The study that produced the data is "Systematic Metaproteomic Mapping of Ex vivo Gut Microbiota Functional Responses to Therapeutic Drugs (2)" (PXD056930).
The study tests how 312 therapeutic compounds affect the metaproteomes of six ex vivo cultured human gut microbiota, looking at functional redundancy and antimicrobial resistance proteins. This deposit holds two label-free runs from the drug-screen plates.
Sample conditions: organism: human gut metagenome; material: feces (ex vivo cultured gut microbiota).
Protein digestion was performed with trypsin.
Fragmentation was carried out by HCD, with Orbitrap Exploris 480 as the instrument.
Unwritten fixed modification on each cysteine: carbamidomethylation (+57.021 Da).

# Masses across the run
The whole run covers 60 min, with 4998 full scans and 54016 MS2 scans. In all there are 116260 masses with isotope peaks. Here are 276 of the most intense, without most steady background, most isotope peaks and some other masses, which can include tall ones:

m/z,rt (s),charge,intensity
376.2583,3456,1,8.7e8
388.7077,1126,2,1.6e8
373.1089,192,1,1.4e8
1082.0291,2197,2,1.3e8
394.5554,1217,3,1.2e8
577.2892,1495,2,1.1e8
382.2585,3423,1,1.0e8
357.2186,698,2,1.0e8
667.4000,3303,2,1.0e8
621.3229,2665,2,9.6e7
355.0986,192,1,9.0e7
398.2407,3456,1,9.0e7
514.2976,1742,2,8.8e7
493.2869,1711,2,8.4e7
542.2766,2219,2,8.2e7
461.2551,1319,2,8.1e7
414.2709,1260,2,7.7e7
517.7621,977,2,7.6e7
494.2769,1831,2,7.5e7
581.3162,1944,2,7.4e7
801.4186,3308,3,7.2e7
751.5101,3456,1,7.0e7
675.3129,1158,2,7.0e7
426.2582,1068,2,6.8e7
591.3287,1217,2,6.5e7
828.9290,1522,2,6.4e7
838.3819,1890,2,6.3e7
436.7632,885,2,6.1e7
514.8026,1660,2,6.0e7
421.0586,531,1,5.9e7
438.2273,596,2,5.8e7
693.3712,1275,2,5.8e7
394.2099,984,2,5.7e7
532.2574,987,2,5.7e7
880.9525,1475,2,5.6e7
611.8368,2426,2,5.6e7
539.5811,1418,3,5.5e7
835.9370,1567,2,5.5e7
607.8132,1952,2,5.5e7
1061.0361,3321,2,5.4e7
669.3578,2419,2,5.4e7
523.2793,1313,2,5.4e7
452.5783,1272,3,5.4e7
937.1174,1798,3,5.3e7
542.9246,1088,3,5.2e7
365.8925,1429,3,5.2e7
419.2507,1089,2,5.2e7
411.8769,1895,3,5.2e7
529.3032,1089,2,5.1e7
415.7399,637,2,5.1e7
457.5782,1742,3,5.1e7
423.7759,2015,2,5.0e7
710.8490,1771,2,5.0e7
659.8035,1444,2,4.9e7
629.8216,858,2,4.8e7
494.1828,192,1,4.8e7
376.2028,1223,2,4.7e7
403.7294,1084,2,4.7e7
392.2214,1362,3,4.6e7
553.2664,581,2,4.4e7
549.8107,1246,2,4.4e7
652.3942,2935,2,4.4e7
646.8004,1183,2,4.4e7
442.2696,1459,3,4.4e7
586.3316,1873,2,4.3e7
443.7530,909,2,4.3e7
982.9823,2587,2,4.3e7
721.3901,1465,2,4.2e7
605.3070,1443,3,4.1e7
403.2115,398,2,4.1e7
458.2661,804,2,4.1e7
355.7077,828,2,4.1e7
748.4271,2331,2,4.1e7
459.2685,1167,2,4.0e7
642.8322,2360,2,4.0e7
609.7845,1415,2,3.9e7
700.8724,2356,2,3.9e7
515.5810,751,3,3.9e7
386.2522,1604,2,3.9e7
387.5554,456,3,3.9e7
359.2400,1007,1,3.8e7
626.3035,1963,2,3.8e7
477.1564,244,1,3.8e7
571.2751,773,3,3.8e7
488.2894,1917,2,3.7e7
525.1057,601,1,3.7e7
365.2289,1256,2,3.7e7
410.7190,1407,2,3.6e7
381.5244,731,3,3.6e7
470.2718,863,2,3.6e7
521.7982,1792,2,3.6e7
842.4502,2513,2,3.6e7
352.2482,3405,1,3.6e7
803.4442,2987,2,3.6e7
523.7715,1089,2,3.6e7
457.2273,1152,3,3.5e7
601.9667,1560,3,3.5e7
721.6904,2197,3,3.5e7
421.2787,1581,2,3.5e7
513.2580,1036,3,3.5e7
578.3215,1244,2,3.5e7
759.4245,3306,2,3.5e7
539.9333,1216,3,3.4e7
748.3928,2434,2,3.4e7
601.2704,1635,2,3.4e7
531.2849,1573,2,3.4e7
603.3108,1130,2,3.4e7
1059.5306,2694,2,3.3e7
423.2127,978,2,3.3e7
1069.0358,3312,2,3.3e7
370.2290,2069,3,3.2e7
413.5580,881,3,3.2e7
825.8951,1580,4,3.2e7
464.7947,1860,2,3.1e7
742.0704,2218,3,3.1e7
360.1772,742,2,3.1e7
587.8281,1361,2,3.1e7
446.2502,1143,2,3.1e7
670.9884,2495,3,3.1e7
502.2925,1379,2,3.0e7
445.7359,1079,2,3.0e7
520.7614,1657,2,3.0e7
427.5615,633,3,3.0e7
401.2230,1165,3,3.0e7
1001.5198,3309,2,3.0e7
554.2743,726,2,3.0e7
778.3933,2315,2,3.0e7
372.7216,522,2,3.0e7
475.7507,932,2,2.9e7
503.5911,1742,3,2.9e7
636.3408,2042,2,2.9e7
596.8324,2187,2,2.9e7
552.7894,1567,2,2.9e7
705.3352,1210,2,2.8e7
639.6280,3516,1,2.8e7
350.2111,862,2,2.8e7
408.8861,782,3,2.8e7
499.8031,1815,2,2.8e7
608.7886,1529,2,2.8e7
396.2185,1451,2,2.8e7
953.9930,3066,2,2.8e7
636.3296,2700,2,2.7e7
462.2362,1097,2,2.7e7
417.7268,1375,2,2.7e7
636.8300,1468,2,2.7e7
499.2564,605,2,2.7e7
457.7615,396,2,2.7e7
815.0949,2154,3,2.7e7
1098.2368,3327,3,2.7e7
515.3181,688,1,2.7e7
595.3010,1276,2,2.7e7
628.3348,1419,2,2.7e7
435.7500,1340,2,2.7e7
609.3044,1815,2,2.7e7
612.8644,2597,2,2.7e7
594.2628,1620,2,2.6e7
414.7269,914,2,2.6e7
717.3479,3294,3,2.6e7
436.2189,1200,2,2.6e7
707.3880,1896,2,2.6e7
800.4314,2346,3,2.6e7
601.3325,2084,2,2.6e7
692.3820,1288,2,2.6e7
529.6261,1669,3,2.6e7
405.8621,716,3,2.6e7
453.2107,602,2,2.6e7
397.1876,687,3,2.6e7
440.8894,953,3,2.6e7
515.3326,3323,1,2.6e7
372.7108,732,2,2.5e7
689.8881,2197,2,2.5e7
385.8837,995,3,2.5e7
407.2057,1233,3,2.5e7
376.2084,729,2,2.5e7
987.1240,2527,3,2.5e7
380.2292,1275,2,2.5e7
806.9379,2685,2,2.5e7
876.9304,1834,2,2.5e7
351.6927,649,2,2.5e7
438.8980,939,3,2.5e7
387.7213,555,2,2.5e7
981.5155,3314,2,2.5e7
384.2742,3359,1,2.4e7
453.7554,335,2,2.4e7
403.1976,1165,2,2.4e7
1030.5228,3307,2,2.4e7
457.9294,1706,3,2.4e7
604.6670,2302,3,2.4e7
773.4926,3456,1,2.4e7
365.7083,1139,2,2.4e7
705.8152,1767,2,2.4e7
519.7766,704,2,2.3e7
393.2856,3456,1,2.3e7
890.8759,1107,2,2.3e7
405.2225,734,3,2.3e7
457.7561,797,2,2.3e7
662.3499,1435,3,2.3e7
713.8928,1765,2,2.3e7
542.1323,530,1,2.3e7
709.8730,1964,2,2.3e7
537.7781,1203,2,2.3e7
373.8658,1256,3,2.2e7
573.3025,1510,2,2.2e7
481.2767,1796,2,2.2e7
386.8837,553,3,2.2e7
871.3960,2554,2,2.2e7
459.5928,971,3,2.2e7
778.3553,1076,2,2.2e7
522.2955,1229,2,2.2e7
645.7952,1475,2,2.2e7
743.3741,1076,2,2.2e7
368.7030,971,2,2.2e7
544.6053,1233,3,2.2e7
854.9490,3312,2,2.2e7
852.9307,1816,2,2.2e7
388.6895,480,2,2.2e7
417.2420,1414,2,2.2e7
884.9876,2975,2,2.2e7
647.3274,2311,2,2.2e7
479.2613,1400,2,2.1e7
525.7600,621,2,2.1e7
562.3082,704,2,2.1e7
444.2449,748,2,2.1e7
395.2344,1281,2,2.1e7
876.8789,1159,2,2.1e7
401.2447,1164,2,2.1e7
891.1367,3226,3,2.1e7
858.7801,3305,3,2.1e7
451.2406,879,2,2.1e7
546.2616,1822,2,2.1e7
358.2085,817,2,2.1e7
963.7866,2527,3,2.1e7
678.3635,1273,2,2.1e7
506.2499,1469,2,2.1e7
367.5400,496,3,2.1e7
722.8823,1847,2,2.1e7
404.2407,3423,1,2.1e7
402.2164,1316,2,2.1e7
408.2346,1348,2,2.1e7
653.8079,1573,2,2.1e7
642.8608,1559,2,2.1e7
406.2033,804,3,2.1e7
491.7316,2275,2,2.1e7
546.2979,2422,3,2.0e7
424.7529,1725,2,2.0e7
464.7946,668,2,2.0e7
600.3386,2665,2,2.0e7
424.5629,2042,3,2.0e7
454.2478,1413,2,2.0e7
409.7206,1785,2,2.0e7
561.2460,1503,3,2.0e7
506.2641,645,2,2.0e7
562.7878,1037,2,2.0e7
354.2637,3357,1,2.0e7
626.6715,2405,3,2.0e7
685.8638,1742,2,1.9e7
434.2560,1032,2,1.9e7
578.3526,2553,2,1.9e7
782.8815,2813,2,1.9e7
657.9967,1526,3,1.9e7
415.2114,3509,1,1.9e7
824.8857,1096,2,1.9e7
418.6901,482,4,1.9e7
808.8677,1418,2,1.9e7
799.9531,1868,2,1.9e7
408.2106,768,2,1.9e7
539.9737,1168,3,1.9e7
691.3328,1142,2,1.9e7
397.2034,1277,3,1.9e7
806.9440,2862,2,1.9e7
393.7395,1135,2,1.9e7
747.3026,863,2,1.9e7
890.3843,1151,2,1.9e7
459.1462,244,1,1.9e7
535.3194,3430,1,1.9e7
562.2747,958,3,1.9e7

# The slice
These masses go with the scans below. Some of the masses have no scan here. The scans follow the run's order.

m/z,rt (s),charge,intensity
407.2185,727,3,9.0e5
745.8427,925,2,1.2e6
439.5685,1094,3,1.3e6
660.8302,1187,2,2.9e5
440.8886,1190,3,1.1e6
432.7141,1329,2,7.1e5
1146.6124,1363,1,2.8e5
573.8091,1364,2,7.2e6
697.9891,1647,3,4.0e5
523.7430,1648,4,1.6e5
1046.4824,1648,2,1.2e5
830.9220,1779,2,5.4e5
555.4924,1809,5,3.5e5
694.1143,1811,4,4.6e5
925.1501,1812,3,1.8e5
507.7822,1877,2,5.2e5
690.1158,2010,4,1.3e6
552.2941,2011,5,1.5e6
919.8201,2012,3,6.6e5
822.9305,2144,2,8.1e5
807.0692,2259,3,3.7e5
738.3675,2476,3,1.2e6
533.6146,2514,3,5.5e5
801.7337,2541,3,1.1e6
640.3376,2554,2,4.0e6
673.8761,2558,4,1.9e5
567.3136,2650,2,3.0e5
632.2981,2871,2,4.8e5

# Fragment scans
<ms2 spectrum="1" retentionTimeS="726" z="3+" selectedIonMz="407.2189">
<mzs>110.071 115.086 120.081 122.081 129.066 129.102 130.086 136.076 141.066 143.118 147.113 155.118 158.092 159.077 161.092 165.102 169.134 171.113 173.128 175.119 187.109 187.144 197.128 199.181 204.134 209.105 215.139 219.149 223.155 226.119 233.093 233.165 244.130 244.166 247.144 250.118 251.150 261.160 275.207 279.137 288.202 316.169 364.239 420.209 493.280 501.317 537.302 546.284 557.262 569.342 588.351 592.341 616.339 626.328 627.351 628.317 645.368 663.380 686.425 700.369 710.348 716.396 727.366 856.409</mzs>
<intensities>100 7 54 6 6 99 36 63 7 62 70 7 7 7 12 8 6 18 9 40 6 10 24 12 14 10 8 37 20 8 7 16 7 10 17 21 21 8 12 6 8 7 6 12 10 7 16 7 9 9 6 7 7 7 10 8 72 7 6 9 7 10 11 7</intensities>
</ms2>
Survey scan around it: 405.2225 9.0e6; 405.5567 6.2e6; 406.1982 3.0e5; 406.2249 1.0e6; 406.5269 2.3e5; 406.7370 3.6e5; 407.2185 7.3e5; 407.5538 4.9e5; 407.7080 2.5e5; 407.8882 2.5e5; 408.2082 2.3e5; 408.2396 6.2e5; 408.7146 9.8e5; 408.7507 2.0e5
Shortlist: {"HLIEVAHSEGK": "high"}
Assignments:
110.07  immonium H
129.10  y1-H2O
645.37  b6-H2O
147.11  y1
130.09  y1-NH3
251.15  b2
223.16  a2
247.14  b4 2+
204.13  y2
420.21  y4
727.37  y7
493.28  b4
557.26  y5
628.32  y6
710.35  y7-NH3
856.41  y8
663.38  b6
592.34  b5
187.11  y2-NH3
364.24  b3
279.14  y5 2+

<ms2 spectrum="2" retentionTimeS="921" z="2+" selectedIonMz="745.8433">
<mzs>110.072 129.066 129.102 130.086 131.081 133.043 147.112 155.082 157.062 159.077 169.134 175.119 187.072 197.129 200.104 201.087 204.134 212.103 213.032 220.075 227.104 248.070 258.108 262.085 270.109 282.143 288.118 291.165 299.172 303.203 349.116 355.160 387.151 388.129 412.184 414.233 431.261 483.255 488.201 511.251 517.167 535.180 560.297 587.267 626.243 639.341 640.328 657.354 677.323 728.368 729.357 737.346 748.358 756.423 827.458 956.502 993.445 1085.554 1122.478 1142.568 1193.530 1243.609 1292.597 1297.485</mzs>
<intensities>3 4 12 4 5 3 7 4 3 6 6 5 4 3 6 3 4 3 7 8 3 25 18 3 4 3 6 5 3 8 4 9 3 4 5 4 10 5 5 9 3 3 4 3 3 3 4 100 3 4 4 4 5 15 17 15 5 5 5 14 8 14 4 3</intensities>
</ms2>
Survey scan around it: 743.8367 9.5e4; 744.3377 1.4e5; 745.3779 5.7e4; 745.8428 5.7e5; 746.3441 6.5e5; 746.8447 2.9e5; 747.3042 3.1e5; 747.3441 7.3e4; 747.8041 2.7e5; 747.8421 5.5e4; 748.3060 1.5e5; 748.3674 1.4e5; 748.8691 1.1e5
Shortlist: {"SCTGEEAVPEQGVK": "high"}
Assignments:
657.35  y6
248.07  b2
258.11  int(EQ)
827.46  y8
756.42  y7
956.50  y9
1243.61  y12
1142.57  y11
129.10  y1-H2O
431.26  y4
355.16  int(PEQ)
511.25  int(PEQGV)
303.20  y3
220.08  a2
147.11  y1
288.12  int(TGE)
159.08  int(TG)
169.13  int(VP-CO)
131.08  int(TG-CO)
1085.55  y10
412.18  int(PEQG)
187.07  int(GE)
130.09  y1-NH3
414.23  y8 2+
349.12  b3
270.11  int(TGE-H2O)
560.30  y5
640.33  y6-NH3
388.13  b4-H2O
535.18  b5
197.13  int(VP)
227.10  int(PE)
387.15  int(GEEA)
262.09  int(CT)
133.04  immonium C(cam)
517.17  b5-H2O
639.34  y6-H2O
201.09  int(EA)

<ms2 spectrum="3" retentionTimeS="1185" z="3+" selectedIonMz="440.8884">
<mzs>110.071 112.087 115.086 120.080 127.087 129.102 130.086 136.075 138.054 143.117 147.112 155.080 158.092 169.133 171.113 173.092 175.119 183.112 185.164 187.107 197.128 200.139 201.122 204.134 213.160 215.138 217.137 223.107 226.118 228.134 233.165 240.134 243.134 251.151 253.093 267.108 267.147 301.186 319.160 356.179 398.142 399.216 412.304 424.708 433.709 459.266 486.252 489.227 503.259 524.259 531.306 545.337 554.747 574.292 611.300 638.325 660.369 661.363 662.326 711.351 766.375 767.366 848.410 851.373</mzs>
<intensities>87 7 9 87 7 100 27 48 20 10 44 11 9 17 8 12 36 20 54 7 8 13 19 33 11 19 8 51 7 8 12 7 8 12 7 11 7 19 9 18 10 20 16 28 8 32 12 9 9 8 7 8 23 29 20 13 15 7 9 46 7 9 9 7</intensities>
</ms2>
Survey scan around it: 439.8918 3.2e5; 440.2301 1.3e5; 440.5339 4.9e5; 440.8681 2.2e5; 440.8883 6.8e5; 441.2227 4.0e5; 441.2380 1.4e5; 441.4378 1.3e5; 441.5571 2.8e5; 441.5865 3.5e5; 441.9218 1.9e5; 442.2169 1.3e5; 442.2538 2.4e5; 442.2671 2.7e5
Shortlist: {"VIMEHHDGGIGR": "high"}
Assignments:
110.07  immonium H
185.16  a2
711.35  y7
175.12  y1
459.27  y5
574.29  y6
424.71  y8 2+
554.75  y10 2+
356.18  y7 2+
213.16  b2
848.41  y8
489.23  y9 2+
158.09  y1-NH3
228.13  int(GGI)
112.09  immonium R-NH3

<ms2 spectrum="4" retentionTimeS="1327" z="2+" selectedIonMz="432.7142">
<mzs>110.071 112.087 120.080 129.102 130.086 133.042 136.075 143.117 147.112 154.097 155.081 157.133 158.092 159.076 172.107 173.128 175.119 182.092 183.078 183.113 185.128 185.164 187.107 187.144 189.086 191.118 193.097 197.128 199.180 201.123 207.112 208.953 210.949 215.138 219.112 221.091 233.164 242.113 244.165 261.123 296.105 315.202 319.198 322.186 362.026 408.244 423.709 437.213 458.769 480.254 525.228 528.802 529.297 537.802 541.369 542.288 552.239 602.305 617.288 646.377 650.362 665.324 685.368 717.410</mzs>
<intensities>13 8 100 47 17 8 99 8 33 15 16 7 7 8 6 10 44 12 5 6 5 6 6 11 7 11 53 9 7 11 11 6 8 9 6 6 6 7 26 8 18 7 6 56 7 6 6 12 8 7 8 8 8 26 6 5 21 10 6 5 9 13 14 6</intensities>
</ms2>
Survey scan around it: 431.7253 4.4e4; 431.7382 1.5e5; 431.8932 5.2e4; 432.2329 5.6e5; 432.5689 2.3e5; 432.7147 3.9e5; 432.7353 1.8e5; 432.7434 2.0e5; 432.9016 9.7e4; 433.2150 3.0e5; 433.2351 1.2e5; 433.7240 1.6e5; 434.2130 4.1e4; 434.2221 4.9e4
Shortlist: {"QALDDFR": "high"}
Assignments:
120.08  immonium F
322.19  y2
175.12  y1
552.24  y4
665.32  y5
182.09  b2-H2O
437.21  y3
525.23  b5-H2O
112.09  immonium R-NH3
158.09  y1-NH3
172.11  a2
423.71  precursor-H2O 2+
183.08  b2-NH3

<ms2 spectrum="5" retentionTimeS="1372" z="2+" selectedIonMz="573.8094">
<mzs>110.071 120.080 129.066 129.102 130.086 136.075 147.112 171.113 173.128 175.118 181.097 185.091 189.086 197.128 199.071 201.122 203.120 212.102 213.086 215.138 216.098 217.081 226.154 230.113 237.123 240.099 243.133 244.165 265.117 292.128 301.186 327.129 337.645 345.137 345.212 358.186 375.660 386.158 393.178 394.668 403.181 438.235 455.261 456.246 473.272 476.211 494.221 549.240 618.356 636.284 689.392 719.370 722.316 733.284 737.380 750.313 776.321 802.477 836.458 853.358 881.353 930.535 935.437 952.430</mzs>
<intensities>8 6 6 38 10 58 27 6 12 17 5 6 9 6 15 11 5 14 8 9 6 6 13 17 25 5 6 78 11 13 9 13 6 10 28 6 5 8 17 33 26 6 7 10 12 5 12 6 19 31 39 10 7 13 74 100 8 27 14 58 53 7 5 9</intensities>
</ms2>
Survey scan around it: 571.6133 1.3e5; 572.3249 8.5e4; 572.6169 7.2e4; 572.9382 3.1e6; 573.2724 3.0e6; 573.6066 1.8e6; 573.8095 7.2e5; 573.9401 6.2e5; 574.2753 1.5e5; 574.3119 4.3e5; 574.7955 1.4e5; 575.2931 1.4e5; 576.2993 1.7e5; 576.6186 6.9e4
Shortlist: {"DTQLATQLTR": "fairly high"}
Assignments:
689.39  y6
802.48  y7
618.36  y5
175.12  y1
199.07  b2-H2O
327.13  b3-H2O
345.14  b3
189.09  a2
930.54  y8
217.08  b2

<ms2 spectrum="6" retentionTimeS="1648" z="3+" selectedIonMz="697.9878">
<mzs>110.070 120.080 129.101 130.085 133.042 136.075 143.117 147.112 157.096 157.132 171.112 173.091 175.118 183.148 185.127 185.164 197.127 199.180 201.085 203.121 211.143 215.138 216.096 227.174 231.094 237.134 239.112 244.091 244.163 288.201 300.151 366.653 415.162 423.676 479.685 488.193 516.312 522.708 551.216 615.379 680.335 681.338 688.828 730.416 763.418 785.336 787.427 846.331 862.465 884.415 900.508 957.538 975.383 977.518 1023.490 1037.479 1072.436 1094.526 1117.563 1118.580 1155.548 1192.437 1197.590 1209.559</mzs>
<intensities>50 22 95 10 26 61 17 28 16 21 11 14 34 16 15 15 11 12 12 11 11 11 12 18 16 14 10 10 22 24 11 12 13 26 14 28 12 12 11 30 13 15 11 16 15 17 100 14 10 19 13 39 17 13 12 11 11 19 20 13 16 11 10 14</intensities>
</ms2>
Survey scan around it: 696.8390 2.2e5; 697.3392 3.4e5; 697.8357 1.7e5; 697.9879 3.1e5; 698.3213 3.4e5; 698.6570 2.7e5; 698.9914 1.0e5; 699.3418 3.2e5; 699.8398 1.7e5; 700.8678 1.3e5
Shortlist: {"HVHDENNECGIGDVVEIR": "high"}
Assignments:
787.43  y7
110.07  immonium H
957.54  y9
175.12  y1
615.38  y5
488.19  b8 2+
133.04  immonium C(cam)
423.68  b7 2+
288.20  y2
1117.56  y10
975.38  b8
479.69  b8-NH3 2+
237.13  b2
900.51  y8
415.16  b7-NH3 2+
366.65  b6 2+
516.31  y4
1192.44  b10

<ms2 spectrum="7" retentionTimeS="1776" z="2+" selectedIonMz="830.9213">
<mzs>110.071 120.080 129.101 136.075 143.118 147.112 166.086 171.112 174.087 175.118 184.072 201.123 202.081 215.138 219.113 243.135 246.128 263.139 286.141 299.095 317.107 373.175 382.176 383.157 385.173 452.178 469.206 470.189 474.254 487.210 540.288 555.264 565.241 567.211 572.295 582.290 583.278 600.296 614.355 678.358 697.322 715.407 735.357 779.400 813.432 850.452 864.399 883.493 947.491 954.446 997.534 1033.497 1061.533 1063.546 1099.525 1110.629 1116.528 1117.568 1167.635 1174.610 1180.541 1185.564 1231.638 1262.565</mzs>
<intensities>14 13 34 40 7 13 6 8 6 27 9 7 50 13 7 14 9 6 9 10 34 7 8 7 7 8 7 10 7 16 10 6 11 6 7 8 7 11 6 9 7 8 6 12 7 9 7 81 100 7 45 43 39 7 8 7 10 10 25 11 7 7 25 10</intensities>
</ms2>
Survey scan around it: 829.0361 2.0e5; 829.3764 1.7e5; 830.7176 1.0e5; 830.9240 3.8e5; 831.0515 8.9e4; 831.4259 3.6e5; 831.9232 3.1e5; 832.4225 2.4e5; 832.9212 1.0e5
Shortlist: {"NSDLGLNPATSGM(+15.99)VIR": "high"}
Assignments:
947.49  y9
883.49  y9-CH4SO
202.08  b2
997.53  y10-CH4SO
1061.53  y10
317.11  b3
175.12  y1
1167.64  y12-CH4SO
1231.64  y12
487.21  b5
779.40  y7
1174.61  y11
600.30  b6
299.10  b3-H2O
470.19  b5-NH3
850.45  y8
678.36  y6
184.07  b2-H2O
715.41  y7-CH4SO
582.29  b6-H2O
171.11  int(LG)
469.21  b5-H2O
143.12  int(LG-CO)
474.25  y9 2+
697.32  b7-NH3
583.28  b6-NH3
174.09  a2
614.36  y6-CH4SO

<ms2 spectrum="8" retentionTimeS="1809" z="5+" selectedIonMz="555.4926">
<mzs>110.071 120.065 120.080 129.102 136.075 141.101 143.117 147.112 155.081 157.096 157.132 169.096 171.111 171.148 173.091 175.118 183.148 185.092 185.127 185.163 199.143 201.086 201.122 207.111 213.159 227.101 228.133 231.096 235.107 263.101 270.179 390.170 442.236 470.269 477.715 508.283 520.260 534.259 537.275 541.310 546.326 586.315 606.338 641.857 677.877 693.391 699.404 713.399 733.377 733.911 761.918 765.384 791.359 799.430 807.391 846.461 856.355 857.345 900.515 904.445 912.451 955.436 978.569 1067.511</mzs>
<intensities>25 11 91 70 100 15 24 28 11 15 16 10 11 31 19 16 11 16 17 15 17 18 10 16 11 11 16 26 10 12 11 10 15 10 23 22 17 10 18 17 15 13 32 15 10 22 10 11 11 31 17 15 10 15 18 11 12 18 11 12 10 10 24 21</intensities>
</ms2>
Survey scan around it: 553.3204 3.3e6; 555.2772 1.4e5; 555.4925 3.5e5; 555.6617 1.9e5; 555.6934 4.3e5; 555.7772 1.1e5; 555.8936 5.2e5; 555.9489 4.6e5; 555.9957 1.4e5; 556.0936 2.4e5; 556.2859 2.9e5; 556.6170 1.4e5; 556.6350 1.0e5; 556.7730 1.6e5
Shortlist: {"YGEGAHIEPLPSPAM(+15.99)TKPNLLVTHGK": "fairly high"}
Assignments:
136.08  immonium Y
129.10  y1-H2O
147.11  y1
110.07  immonium H
978.57  y9
477.72  b9 2+
508.28  y14 3+
1067.51  b10
761.92  y14 2+
541.31  y5
442.24  y4
713.40  y13 2+
677.88  y12 2+
534.26  b10 2+

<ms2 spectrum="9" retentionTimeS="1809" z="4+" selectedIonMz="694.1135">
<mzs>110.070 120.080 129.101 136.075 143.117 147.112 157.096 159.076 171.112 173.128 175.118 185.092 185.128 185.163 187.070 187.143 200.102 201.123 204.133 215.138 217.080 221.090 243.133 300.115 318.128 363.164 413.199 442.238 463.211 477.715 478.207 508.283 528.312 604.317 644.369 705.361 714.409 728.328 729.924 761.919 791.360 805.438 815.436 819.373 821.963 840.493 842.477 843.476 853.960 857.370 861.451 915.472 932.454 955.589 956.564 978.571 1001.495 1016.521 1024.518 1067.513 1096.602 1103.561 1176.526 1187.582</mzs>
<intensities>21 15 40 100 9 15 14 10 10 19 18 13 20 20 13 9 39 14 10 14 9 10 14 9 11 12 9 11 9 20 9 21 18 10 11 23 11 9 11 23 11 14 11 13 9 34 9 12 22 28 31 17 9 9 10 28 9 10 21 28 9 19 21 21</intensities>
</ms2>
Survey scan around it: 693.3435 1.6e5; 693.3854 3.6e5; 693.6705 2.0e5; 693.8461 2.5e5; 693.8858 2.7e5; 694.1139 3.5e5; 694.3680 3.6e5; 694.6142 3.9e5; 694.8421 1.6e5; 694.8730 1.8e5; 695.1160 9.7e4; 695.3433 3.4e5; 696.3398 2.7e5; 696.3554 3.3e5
The same neutral mass as scan 8, in a different charge state and at about the same time. Shared peaks include that scan's b9 2+, b10, y1, y4, y9, y14 2+ and y14 3+.
Shortlist: {"YGEGAHIEPLPSPAM(+15.99)TKPNLLVTHGK": "fairly high"}
Assignments:
136.08  immonium Y
129.10  y1-H2O
857.37  b8
1067.51  b10
978.57  y9
761.92  y14 2+
853.96  y16 2+
110.07  immonium H
508.28  y14 3+
477.72  b9 2+
147.11  y1
805.44  y15 2+
729.92  y14-CH4SO 2+
442.24  y4
221.09  b2
204.13  y2
728.33  b7
821.96  y16-CH4SO 2+

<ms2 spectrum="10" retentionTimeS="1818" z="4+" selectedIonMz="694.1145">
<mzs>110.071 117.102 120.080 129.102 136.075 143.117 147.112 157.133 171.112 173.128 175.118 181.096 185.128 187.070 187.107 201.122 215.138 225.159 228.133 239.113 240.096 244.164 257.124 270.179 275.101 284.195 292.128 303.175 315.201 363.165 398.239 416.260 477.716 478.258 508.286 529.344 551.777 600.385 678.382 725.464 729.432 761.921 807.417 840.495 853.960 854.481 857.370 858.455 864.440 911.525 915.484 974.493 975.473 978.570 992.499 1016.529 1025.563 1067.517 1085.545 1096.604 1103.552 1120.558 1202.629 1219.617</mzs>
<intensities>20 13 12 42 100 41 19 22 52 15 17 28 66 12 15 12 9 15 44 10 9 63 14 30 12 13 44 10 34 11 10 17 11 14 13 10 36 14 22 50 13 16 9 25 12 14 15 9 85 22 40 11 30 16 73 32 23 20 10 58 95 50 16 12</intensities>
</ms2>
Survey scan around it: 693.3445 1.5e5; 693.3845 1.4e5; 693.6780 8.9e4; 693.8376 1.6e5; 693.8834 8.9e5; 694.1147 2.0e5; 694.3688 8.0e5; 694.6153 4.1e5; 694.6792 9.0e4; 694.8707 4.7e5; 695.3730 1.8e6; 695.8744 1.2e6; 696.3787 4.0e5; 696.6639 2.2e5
Same neutral mass as scan 8, in a different charge state and at about the same time. The peaks in common include scan 8's b9 2+, b10, y1, y9, y14 2+ and y14 3+.
Shortlist: {"YGEGAHIEPLPSPAM(+15.99)TKPNLLVTHGK": "low"}
Assignments:
136.08  immonium Y
129.10  y1-H2O
1067.52  b10
110.07  immonium H
147.11  y1
978.57  y9
761.92  y14 2+
187.11  y2-NH3
857.37  b8
508.29  y14 3+
853.96  y16 2+
477.72  b9 2+

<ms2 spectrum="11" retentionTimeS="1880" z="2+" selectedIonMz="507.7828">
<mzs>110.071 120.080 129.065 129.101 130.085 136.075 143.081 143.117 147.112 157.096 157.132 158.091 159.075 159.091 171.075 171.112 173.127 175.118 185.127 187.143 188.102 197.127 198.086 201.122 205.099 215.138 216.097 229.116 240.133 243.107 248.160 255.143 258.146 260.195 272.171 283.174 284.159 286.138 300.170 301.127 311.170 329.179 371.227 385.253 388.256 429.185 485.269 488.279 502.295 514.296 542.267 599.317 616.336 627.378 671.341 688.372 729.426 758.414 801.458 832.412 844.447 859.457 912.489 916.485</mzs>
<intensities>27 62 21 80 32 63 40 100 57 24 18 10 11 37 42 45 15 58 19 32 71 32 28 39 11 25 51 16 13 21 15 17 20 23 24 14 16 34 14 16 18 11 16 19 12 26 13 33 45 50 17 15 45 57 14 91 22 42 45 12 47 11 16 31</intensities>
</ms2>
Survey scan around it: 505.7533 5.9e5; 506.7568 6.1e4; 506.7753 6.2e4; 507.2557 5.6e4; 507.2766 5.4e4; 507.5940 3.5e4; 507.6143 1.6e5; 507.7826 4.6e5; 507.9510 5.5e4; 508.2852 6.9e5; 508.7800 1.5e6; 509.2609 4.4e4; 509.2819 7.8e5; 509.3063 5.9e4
Shortlist: {"GLDIQAIER": "high"}
Assignments:
143.12  a2
175.12  y1
844.45  y7
616.34  y5
171.11  b2
286.14  b3
488.28  y4
729.43  y6
258.15  a3
599.32  y5-NH3
158.09  y1-NH3

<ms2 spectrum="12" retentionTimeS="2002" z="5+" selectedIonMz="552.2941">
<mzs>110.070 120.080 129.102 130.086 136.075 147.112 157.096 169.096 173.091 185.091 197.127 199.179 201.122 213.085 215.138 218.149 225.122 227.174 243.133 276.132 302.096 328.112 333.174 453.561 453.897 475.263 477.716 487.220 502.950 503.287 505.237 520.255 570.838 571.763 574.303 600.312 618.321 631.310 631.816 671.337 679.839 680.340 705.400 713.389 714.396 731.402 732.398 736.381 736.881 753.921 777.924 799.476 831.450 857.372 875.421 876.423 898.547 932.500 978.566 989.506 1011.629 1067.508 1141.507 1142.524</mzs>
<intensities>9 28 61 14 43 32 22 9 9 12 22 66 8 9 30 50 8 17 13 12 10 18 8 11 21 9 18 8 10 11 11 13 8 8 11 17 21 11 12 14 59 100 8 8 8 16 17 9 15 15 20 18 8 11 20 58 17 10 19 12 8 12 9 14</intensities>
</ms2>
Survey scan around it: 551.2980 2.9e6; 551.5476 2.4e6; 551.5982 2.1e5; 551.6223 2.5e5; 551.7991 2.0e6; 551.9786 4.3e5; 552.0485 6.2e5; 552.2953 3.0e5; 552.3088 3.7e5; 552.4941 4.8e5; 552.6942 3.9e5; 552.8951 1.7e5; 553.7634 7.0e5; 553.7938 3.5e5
Relative to scan 9, this peptide measures about 15.99 Da lighter. The peaks in common include scan 9's b8, b9 2+, b10, y1 and y9. Moved by the same mass, divided by the ion's charge: that scan's y14 2+ to 753.92, y14 3+ to 502.95.
Shortlist: {"YGEGAHIEPLPSPAMTKPNLLVTHGK": "fairly high"}
Assignments:
129.10  y1-H2O
136.08  immonium Y
147.11  y1
978.57  y9
477.72  b9 2+
753.92  y14 2+
130.09  y1-NH3
1067.51  b10
503.29  y14 3+ M+1
857.37  b8
502.95  y14 3+
110.07  immonium H
705.40  y13 2+
Looks chimeric with: FQQTLILPDDVDKDKIDAK [z=4] - y2 218.15, b2 276.13, y3 333.17, b4 505.24, b5 618.32, b6 731.40, y8 932.50

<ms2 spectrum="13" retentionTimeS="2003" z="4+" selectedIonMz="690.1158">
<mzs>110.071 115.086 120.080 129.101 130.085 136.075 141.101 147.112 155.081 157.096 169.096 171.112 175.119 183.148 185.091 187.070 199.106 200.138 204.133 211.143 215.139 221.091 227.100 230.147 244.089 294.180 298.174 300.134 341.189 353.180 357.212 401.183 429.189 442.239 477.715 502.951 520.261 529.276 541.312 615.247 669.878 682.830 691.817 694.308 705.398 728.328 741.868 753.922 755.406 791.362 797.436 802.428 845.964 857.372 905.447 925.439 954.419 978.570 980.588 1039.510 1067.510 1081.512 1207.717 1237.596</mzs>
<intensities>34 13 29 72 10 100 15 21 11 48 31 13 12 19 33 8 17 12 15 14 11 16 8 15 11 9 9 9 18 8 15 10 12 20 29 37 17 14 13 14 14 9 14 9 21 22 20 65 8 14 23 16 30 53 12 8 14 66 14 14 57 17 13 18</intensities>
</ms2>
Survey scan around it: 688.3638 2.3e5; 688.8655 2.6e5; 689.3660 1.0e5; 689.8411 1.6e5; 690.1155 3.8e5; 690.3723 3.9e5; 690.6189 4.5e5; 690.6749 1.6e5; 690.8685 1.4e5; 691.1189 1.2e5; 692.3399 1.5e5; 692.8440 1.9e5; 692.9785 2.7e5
Same neutral mass as scan 12, in a different charge state and at about the same time. The peaks in common include that scan's b8, b9 2+, b10, y1, y9, y13 2+, y14 2+ and y14 3+.
Shortlist: {"YGEGAHIEPLPSPAMTKPNLLVTHGK": "high"}
Assignments:
136.08  immonium Y
129.10  y1-H2O
978.57  y9
753.92  y14 2+
1067.51  b10
857.37  b8
157.10  int(PS-CO)
502.95  y14 3+
110.07  immonium H
185.09  int(PS)
169.10  int(PA)
845.96  y16 2+
477.72  b9 2+
797.44  y15 2+
728.33  b7
147.11  y1
705.40  y13 2+
442.24  y4
183.15  int(PL-CO)
341.19  y3
199.11  int(EP-CO)
221.09  b2
204.13  y2
141.10  int(PA-CO)
230.15  int(TK)
1039.51  a10
669.88  y12 2+
211.14  int(PL)
615.25  b6
529.28  int(PAMTK)
954.42  b9
541.31  y5
1207.72  y11
429.19  b8 2+
244.09  int(GEG)
130.09  y1-NH3
401.18  int(PAMT)
298.17  int(LPS)
300.13  int(PAM)
187.07  int(GE)
353.18  int(PSPA)
227.10  int(EP)

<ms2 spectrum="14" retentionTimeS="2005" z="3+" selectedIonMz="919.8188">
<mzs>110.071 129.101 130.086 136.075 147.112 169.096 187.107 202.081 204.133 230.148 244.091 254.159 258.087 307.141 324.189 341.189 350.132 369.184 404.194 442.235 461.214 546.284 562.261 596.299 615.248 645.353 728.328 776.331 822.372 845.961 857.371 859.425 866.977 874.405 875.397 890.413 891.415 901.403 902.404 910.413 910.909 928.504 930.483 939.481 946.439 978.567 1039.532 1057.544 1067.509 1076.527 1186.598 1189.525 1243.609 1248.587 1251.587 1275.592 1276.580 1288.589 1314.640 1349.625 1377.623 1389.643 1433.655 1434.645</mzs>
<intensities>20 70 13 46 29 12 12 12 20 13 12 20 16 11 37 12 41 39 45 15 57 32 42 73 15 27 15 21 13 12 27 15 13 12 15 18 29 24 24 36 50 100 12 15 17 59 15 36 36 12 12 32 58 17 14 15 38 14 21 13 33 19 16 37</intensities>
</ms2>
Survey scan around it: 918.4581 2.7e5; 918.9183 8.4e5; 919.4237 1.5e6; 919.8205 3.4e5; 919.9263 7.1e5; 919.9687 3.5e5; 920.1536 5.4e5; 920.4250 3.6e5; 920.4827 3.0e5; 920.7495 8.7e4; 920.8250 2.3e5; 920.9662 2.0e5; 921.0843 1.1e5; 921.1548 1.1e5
The same neutral mass as scan 12, in a different charge state and at about the same time. Recurring here: that scan's b8, b10, y1 and y9.
Shortlist: {"YGEGAHIEPLPSPAMTKPNLLVTHGK": "fairly high"}
Assignments:
129.10  y1-H2O
978.57  y9
136.08  immonium Y
350.13  b3
1067.51  b10
147.11  y1
857.37  b8
204.13  y2
110.07  immonium H
728.33  b7
615.25  b6
442.24  y4
1251.59  b12
130.09  y1-NH3
244.09  int(GEG)
845.96  y16 2+
341.19  y3
187.11  y2-NH3

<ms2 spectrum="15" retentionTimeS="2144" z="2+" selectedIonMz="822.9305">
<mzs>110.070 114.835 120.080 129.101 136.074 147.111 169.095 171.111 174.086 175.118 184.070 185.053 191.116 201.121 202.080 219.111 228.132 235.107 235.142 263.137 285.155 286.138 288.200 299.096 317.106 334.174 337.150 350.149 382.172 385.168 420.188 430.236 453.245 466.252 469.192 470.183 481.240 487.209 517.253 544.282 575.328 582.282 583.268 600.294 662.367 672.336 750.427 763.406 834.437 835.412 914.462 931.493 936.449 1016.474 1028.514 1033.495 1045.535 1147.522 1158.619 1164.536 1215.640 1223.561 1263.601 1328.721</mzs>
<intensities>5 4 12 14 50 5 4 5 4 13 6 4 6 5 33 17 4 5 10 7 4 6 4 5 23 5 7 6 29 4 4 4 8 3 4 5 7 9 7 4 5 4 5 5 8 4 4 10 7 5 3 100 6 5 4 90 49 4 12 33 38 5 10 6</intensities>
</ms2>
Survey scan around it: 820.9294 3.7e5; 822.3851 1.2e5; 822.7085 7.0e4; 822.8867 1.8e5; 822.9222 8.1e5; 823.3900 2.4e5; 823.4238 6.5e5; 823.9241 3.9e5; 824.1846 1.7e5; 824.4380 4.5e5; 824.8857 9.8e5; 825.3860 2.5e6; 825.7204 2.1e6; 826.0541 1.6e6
Against scan 7, this peptide measures about 15.98 Da lighter. Shared peaks include scan 7's b2, b3, b5, b6 and y1. Shifted by that mass, divided by the ion's charge: that scan's y7 to 763.41, y9 to 931.49, y9 2+ to 466.25, y10 to 1045.54, y11 to 1158.62.
Shortlist: {"NSDLGLNPATSGMVIR": "fairly high"}
Assignments:
931.49  y9
1045.54  y10
1215.64  y12
202.08  b2
317.11  b3
175.12  y1
1158.62  y11
763.41  y7
487.21  b5
834.44  y8
286.14  int(DLG)
1328.72  y13
184.07  b2-H2O
470.18  b5-NH3
600.29  b6
299.10  b3-H2O
575.33  y5
583.27  b6-NH3
171.11  int(LG)
285.16  int(GLN)
1028.51  y10-NH3
174.09  a2
582.28  b6-H2O
288.20  y2
185.05  b2-NH3
228.13  int(LN)
169.10  int(PA)
466.25  y9 2+
914.46  y9-NH3
Looks chimeric with: FAYVMPTYQNPTGR [z=2] - b2 219.11, b3 382.17, y4 430.24, b4 481.24, y5 544.28, y6 672.34, y8 936.45, y9 1033.50, y10 1164.54, y11 1263.60

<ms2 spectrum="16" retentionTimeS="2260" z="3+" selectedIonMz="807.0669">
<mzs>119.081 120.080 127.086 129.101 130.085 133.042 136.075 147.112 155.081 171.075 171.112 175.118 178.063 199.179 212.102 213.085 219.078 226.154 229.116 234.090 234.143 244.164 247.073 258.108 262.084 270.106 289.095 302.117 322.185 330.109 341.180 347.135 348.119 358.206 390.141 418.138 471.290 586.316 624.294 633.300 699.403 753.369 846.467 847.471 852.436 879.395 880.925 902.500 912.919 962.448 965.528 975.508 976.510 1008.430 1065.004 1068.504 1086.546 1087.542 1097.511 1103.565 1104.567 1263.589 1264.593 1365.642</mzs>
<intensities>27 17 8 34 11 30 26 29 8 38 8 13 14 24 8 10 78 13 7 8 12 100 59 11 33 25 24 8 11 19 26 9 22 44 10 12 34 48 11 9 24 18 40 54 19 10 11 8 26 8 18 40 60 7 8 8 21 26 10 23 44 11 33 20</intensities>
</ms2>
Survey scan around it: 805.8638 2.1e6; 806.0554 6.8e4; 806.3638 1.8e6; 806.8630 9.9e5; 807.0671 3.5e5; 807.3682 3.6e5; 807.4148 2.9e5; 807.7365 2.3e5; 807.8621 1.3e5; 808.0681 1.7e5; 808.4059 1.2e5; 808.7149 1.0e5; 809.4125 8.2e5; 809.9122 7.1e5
Shortlist: {"LLGPDVGFDSINDRPM(+15.99)AEELSK": "fairly high"}
Assignments:
129.10  y1-H2O
147.11  y1
912.92  y16 2+
199.18  a2
753.37  y13 2+
120.08  immonium F
234.14  y2
880.93  y16-CH4SO 2+
130.09  y1-NH3
1068.50  y19 2+
962.45  y17 2+
Looks chimeric with: DMTCQEFIDLNPK [z=2] - y2 244.16, b2 247.07, b3 348.12, y3 358.21, y4 471.29, y5 586.32, y6 699.40, y7 846.47, y8 975.51, y9 1103.57, y10 1263.59

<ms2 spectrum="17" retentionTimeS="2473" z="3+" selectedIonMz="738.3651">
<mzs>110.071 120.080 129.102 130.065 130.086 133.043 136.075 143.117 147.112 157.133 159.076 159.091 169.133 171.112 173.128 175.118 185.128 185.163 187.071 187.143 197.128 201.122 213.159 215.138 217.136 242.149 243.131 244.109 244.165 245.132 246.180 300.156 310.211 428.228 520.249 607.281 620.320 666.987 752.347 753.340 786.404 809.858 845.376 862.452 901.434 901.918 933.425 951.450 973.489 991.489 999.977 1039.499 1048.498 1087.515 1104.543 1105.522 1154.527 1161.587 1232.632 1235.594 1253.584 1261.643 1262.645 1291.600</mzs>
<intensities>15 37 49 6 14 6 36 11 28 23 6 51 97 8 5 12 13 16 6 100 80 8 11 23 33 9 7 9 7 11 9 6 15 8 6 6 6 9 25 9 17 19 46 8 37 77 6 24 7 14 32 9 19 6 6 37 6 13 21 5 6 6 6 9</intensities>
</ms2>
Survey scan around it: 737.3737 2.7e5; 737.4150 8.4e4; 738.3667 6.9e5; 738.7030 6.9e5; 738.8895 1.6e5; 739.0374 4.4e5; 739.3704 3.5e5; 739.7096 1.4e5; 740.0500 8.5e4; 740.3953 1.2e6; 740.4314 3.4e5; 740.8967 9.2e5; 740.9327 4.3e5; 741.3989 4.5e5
Shortlist: {"TIPVIADSYVDREFGSGCVK": "high"}
Assignments:
187.14  a2
197.13  b2-H2O
901.92  y16 2+
129.10  y1-H2O
845.38  y15 2+
120.08  immonium F
136.08  immonium Y
999.98  y18 2+
147.11  y1
752.35  y13 2+
951.45  y17 2+
157.13  int(IA-CO)
215.14  b2
809.86  y14 2+
185.16  int(VI-CO)
310.21  int(IPV)
130.09  y1-NH3
185.13  int(IA)
213.16  int(VI)
246.18  y2
666.99  y18 3+
1039.50  y9
1253.58  y11
133.04  immonium C(cam)
607.28  y6
1154.53  y10
187.07  int(AD)
520.25  y9 2+
159.08  int(AD-CO)
300.16  int(IAD)

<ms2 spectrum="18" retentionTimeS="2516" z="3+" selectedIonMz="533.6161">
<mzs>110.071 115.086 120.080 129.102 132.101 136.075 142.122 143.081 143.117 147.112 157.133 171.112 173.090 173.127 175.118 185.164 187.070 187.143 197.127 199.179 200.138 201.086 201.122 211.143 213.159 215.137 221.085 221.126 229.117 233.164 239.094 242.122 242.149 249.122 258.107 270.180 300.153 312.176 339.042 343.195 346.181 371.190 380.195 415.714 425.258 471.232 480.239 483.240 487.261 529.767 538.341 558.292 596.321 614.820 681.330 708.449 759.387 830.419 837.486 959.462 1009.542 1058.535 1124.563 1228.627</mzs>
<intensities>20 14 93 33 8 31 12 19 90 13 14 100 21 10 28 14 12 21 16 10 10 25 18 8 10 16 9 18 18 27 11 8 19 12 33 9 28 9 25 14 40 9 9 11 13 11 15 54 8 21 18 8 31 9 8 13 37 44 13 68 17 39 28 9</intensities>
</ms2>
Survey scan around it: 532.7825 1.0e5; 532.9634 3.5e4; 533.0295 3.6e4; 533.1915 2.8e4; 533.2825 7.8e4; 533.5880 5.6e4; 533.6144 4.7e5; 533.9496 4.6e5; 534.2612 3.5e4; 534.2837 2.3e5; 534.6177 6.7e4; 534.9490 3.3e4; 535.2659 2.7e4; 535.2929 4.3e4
Shortlist: {"VAAEGLVEAYIHGGGR": "high"}
Assignments:
171.11  b2
143.12  a2
959.46  y9
483.24  y5
830.42  y8
346.18  y4
1058.54  y10
759.39  y7
258.11  int(AEG)
136.08  immonium Y
596.32  y6
175.12  y1
300.15  int(EGL)
201.09  int(AE)
173.09  int(AE-CO)
529.77  y10 2+
110.07  immonium H
143.08  int(AA)
242.15  b3
229.12  int(VE)
201.12  int(VE-CO)
480.24  y9 2+
115.09  int(AA-CO)
343.20  a4
185.16  int(LV-CO)
187.07  int(EG)
415.71  y8 2+
471.23  y9-H2O 2+
213.16  int(LV)
371.19  b4
614.82  y12 2+
380.20  y7 2+
1228.63  y12
270.18  int(GLV)
242.12  y5 2+
Looks chimeric with: ITFIDGDEGILLHR [z=3] - b2 215.14, y2 312.18, y3 425.26, y4 538.34, y6 708.45, y7 837.49, y9 1009.54, y10 1124.56

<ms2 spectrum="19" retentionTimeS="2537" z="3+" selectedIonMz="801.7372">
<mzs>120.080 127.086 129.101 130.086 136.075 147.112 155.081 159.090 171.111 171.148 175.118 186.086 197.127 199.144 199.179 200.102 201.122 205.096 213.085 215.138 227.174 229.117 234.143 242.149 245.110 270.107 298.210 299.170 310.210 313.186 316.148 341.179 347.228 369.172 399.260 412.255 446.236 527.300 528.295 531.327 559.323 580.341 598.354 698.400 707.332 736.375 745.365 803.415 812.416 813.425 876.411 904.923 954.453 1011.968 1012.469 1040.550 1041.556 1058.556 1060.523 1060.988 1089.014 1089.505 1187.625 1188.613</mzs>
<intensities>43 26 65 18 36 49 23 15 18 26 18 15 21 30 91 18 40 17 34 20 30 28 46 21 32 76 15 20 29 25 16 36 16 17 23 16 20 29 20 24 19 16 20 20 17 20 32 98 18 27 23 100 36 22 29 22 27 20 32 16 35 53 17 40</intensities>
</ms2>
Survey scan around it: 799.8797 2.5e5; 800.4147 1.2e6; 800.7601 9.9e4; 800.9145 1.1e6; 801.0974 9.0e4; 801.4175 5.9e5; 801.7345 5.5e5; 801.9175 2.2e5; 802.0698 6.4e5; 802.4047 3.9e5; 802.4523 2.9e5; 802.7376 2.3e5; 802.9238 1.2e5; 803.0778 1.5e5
Relative to scan 16, this peptide measures about 15.99 Da lighter. Recurring here: that scan's y1 and y2. Shifted by that mass, divided by the ion's charge: that scan's y13 2+ to 745.37, y16 2+ to 904.92, y17 2+ to 954.45.
Shortlist: {"LLGPDVGFDSINDRPMAEELSK": "fairly high"}
Assignments:
904.92  y16 2+
199.18  a2
270.11  int(GPD)
129.10  y1-H2O
147.11  y1
234.14  y2
120.08  immonium F
954.45  y17 2+
1089.01  y20 2+
745.37  y13 2+
227.17  b2
1012.47  y18 2+ M+1
876.41  y15 2+
1011.97  y18 2+
130.09  y1-NH3
369.17  int(GPDV)
707.33  y19 3+
347.23  y3
316.15  int(DSI)

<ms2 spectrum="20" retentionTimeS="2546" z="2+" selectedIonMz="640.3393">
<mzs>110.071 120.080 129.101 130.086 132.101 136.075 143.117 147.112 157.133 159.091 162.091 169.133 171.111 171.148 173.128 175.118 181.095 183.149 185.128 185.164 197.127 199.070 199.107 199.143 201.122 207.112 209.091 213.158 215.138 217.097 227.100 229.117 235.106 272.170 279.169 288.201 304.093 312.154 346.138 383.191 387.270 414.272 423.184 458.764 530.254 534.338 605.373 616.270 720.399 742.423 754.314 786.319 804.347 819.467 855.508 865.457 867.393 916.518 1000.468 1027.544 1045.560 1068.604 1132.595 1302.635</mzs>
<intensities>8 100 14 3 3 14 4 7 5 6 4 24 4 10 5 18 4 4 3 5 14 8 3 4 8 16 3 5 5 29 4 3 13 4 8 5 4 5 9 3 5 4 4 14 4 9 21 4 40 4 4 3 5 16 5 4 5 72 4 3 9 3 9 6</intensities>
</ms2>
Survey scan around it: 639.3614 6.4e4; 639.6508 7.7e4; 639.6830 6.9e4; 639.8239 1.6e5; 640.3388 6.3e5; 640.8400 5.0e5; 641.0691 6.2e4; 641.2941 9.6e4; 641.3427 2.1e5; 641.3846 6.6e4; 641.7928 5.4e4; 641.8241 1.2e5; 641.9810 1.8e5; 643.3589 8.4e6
Shortlist: {"FSEPVDAFVLR": "high"}
Assignments:
120.08  immonium F
916.52  y8
720.40  y6
217.10  b2-H2O
169.13  int(PV-CO)
605.37  y5
175.12  y1
207.11  a2
819.47  y7
458.76  y8 2+
197.13  int(PV)
235.11  b2
1045.56  y9
346.14  b3-H2O
534.34  y4
1132.60  y10
312.15  int(PVD)
185.16  int(VL-CO)
213.16  int(VL)
387.27  y3
288.20  y2
227.10  int(EP)
1027.54  y9-H2O
209.09  int(EP-H2O)
199.11  int(EP-CO)
383.19  int(PVDA)

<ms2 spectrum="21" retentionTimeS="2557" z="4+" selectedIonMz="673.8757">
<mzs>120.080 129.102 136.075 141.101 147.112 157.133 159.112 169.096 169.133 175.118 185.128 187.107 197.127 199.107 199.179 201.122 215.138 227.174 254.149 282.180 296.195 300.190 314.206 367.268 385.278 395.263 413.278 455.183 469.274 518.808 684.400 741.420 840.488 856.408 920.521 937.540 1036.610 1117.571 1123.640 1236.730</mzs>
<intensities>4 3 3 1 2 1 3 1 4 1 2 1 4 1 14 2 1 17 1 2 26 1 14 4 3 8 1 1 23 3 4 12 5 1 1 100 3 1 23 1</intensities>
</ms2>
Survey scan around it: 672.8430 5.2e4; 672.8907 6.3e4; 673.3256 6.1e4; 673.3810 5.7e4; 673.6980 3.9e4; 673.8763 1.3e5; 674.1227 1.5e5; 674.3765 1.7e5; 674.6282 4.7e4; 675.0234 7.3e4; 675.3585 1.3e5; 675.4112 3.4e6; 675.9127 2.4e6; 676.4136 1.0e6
Shortlist: none found

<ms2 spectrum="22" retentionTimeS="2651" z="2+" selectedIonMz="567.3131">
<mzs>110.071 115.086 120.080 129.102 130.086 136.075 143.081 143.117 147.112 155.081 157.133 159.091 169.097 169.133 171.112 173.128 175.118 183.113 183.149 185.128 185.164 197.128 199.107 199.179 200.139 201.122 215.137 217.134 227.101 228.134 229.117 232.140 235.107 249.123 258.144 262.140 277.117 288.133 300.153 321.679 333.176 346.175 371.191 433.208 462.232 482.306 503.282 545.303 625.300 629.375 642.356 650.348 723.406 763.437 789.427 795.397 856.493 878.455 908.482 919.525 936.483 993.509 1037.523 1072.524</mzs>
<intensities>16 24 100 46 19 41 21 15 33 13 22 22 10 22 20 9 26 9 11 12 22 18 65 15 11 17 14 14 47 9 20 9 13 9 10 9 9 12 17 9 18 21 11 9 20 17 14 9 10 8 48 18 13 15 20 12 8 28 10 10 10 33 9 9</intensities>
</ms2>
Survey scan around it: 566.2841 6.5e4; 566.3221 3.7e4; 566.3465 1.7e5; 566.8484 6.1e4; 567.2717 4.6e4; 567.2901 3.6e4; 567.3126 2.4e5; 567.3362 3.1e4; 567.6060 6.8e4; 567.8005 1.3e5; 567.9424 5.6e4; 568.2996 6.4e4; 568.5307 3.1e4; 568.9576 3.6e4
Shortlist: {"AAIDLFGIADK": "high"}
Assignments:
120.08  immonium F
129.10  y1-H2O
147.11  y1
878.46  y8
115.09  a2
143.08  b2
130.09  y1-NH3
650.35  y6
333.18  y3
300.15  int(AID)
763.44  y7
503.28  y5
371.19  b4
262.14  y2
433.21  int(DLFG)

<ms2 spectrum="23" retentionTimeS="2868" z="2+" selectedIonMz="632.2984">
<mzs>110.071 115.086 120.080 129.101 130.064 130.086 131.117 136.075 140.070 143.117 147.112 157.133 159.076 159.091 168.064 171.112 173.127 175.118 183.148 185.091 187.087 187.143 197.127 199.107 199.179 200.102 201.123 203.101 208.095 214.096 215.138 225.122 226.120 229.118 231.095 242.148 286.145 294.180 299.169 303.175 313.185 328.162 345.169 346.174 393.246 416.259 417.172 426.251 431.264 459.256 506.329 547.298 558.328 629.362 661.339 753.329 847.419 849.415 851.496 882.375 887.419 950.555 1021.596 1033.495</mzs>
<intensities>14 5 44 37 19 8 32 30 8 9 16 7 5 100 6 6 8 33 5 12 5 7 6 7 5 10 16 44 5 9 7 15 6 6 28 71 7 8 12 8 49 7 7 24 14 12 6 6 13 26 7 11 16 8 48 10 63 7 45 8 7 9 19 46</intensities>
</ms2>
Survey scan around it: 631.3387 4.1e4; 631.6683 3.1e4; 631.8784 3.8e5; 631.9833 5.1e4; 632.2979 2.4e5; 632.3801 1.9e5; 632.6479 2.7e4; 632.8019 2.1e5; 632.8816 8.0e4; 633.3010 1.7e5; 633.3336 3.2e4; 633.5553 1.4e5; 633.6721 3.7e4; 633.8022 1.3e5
Shortlist: {"TEWWNMLQR": "high"}
Assignments:
159.09  immonium W
847.42  y6
661.34  y5
1033.50  y7
203.10  a2
175.12  y1
231.10  b2
416.26  y3
547.30  y4
303.18  y2
286.15  y2-NH3
417.17  b3

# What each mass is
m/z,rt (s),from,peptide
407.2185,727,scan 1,HLIEVAHSEGK
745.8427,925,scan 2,SCTGEEAVPEQGVK
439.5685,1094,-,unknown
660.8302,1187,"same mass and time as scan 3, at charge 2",VIMEHHDGGIGR
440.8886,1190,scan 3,VIMEHHDGGIGR
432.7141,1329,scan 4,QALDDFR
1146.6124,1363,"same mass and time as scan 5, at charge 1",DTQLATQLTR
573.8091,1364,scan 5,DTQLATQLTR
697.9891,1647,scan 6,HVHDENNECGIGDVVEIR
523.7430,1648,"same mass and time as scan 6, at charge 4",HVHDENNECGIGDVVEIR
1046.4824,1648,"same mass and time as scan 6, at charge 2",HVHDENNECGIGDVVEIR
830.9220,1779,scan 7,NSDLGLNPATSGM(+15.99)VIR
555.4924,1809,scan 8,YGEGAHIEPLPSPAM(+15.99)TKPNLLVTHGK
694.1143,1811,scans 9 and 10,YGEGAHIEPLPSPAM(+15.99)TKPNLLVTHGK
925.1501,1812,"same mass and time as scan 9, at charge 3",YGEGAHIEPLPSPAM(+15.99)TKPNLLVTHGK
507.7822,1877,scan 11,GLDIQAIER
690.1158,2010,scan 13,YGEGAHIEPLPSPAMTKPNLLVTHGK
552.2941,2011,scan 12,YGEGAHIEPLPSPAMTKPNLLVTHGK
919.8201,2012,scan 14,YGEGAHIEPLPSPAMTKPNLLVTHGK
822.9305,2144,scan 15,NSDLGLNPATSGMVIR
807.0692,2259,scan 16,LLGPDVGFDSINDRPM(+15.99)AEELSK
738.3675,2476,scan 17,TIPVIADSYVDREFGSGCVK
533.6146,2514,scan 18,VAAEGLVEAYIHGGGR
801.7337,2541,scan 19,LLGPDVGFDSINDRPMAEELSK
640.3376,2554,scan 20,FSEPVDAFVLR
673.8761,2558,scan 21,unknown
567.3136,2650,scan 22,AAIDLFGIADK
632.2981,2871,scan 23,TEWWNMLQR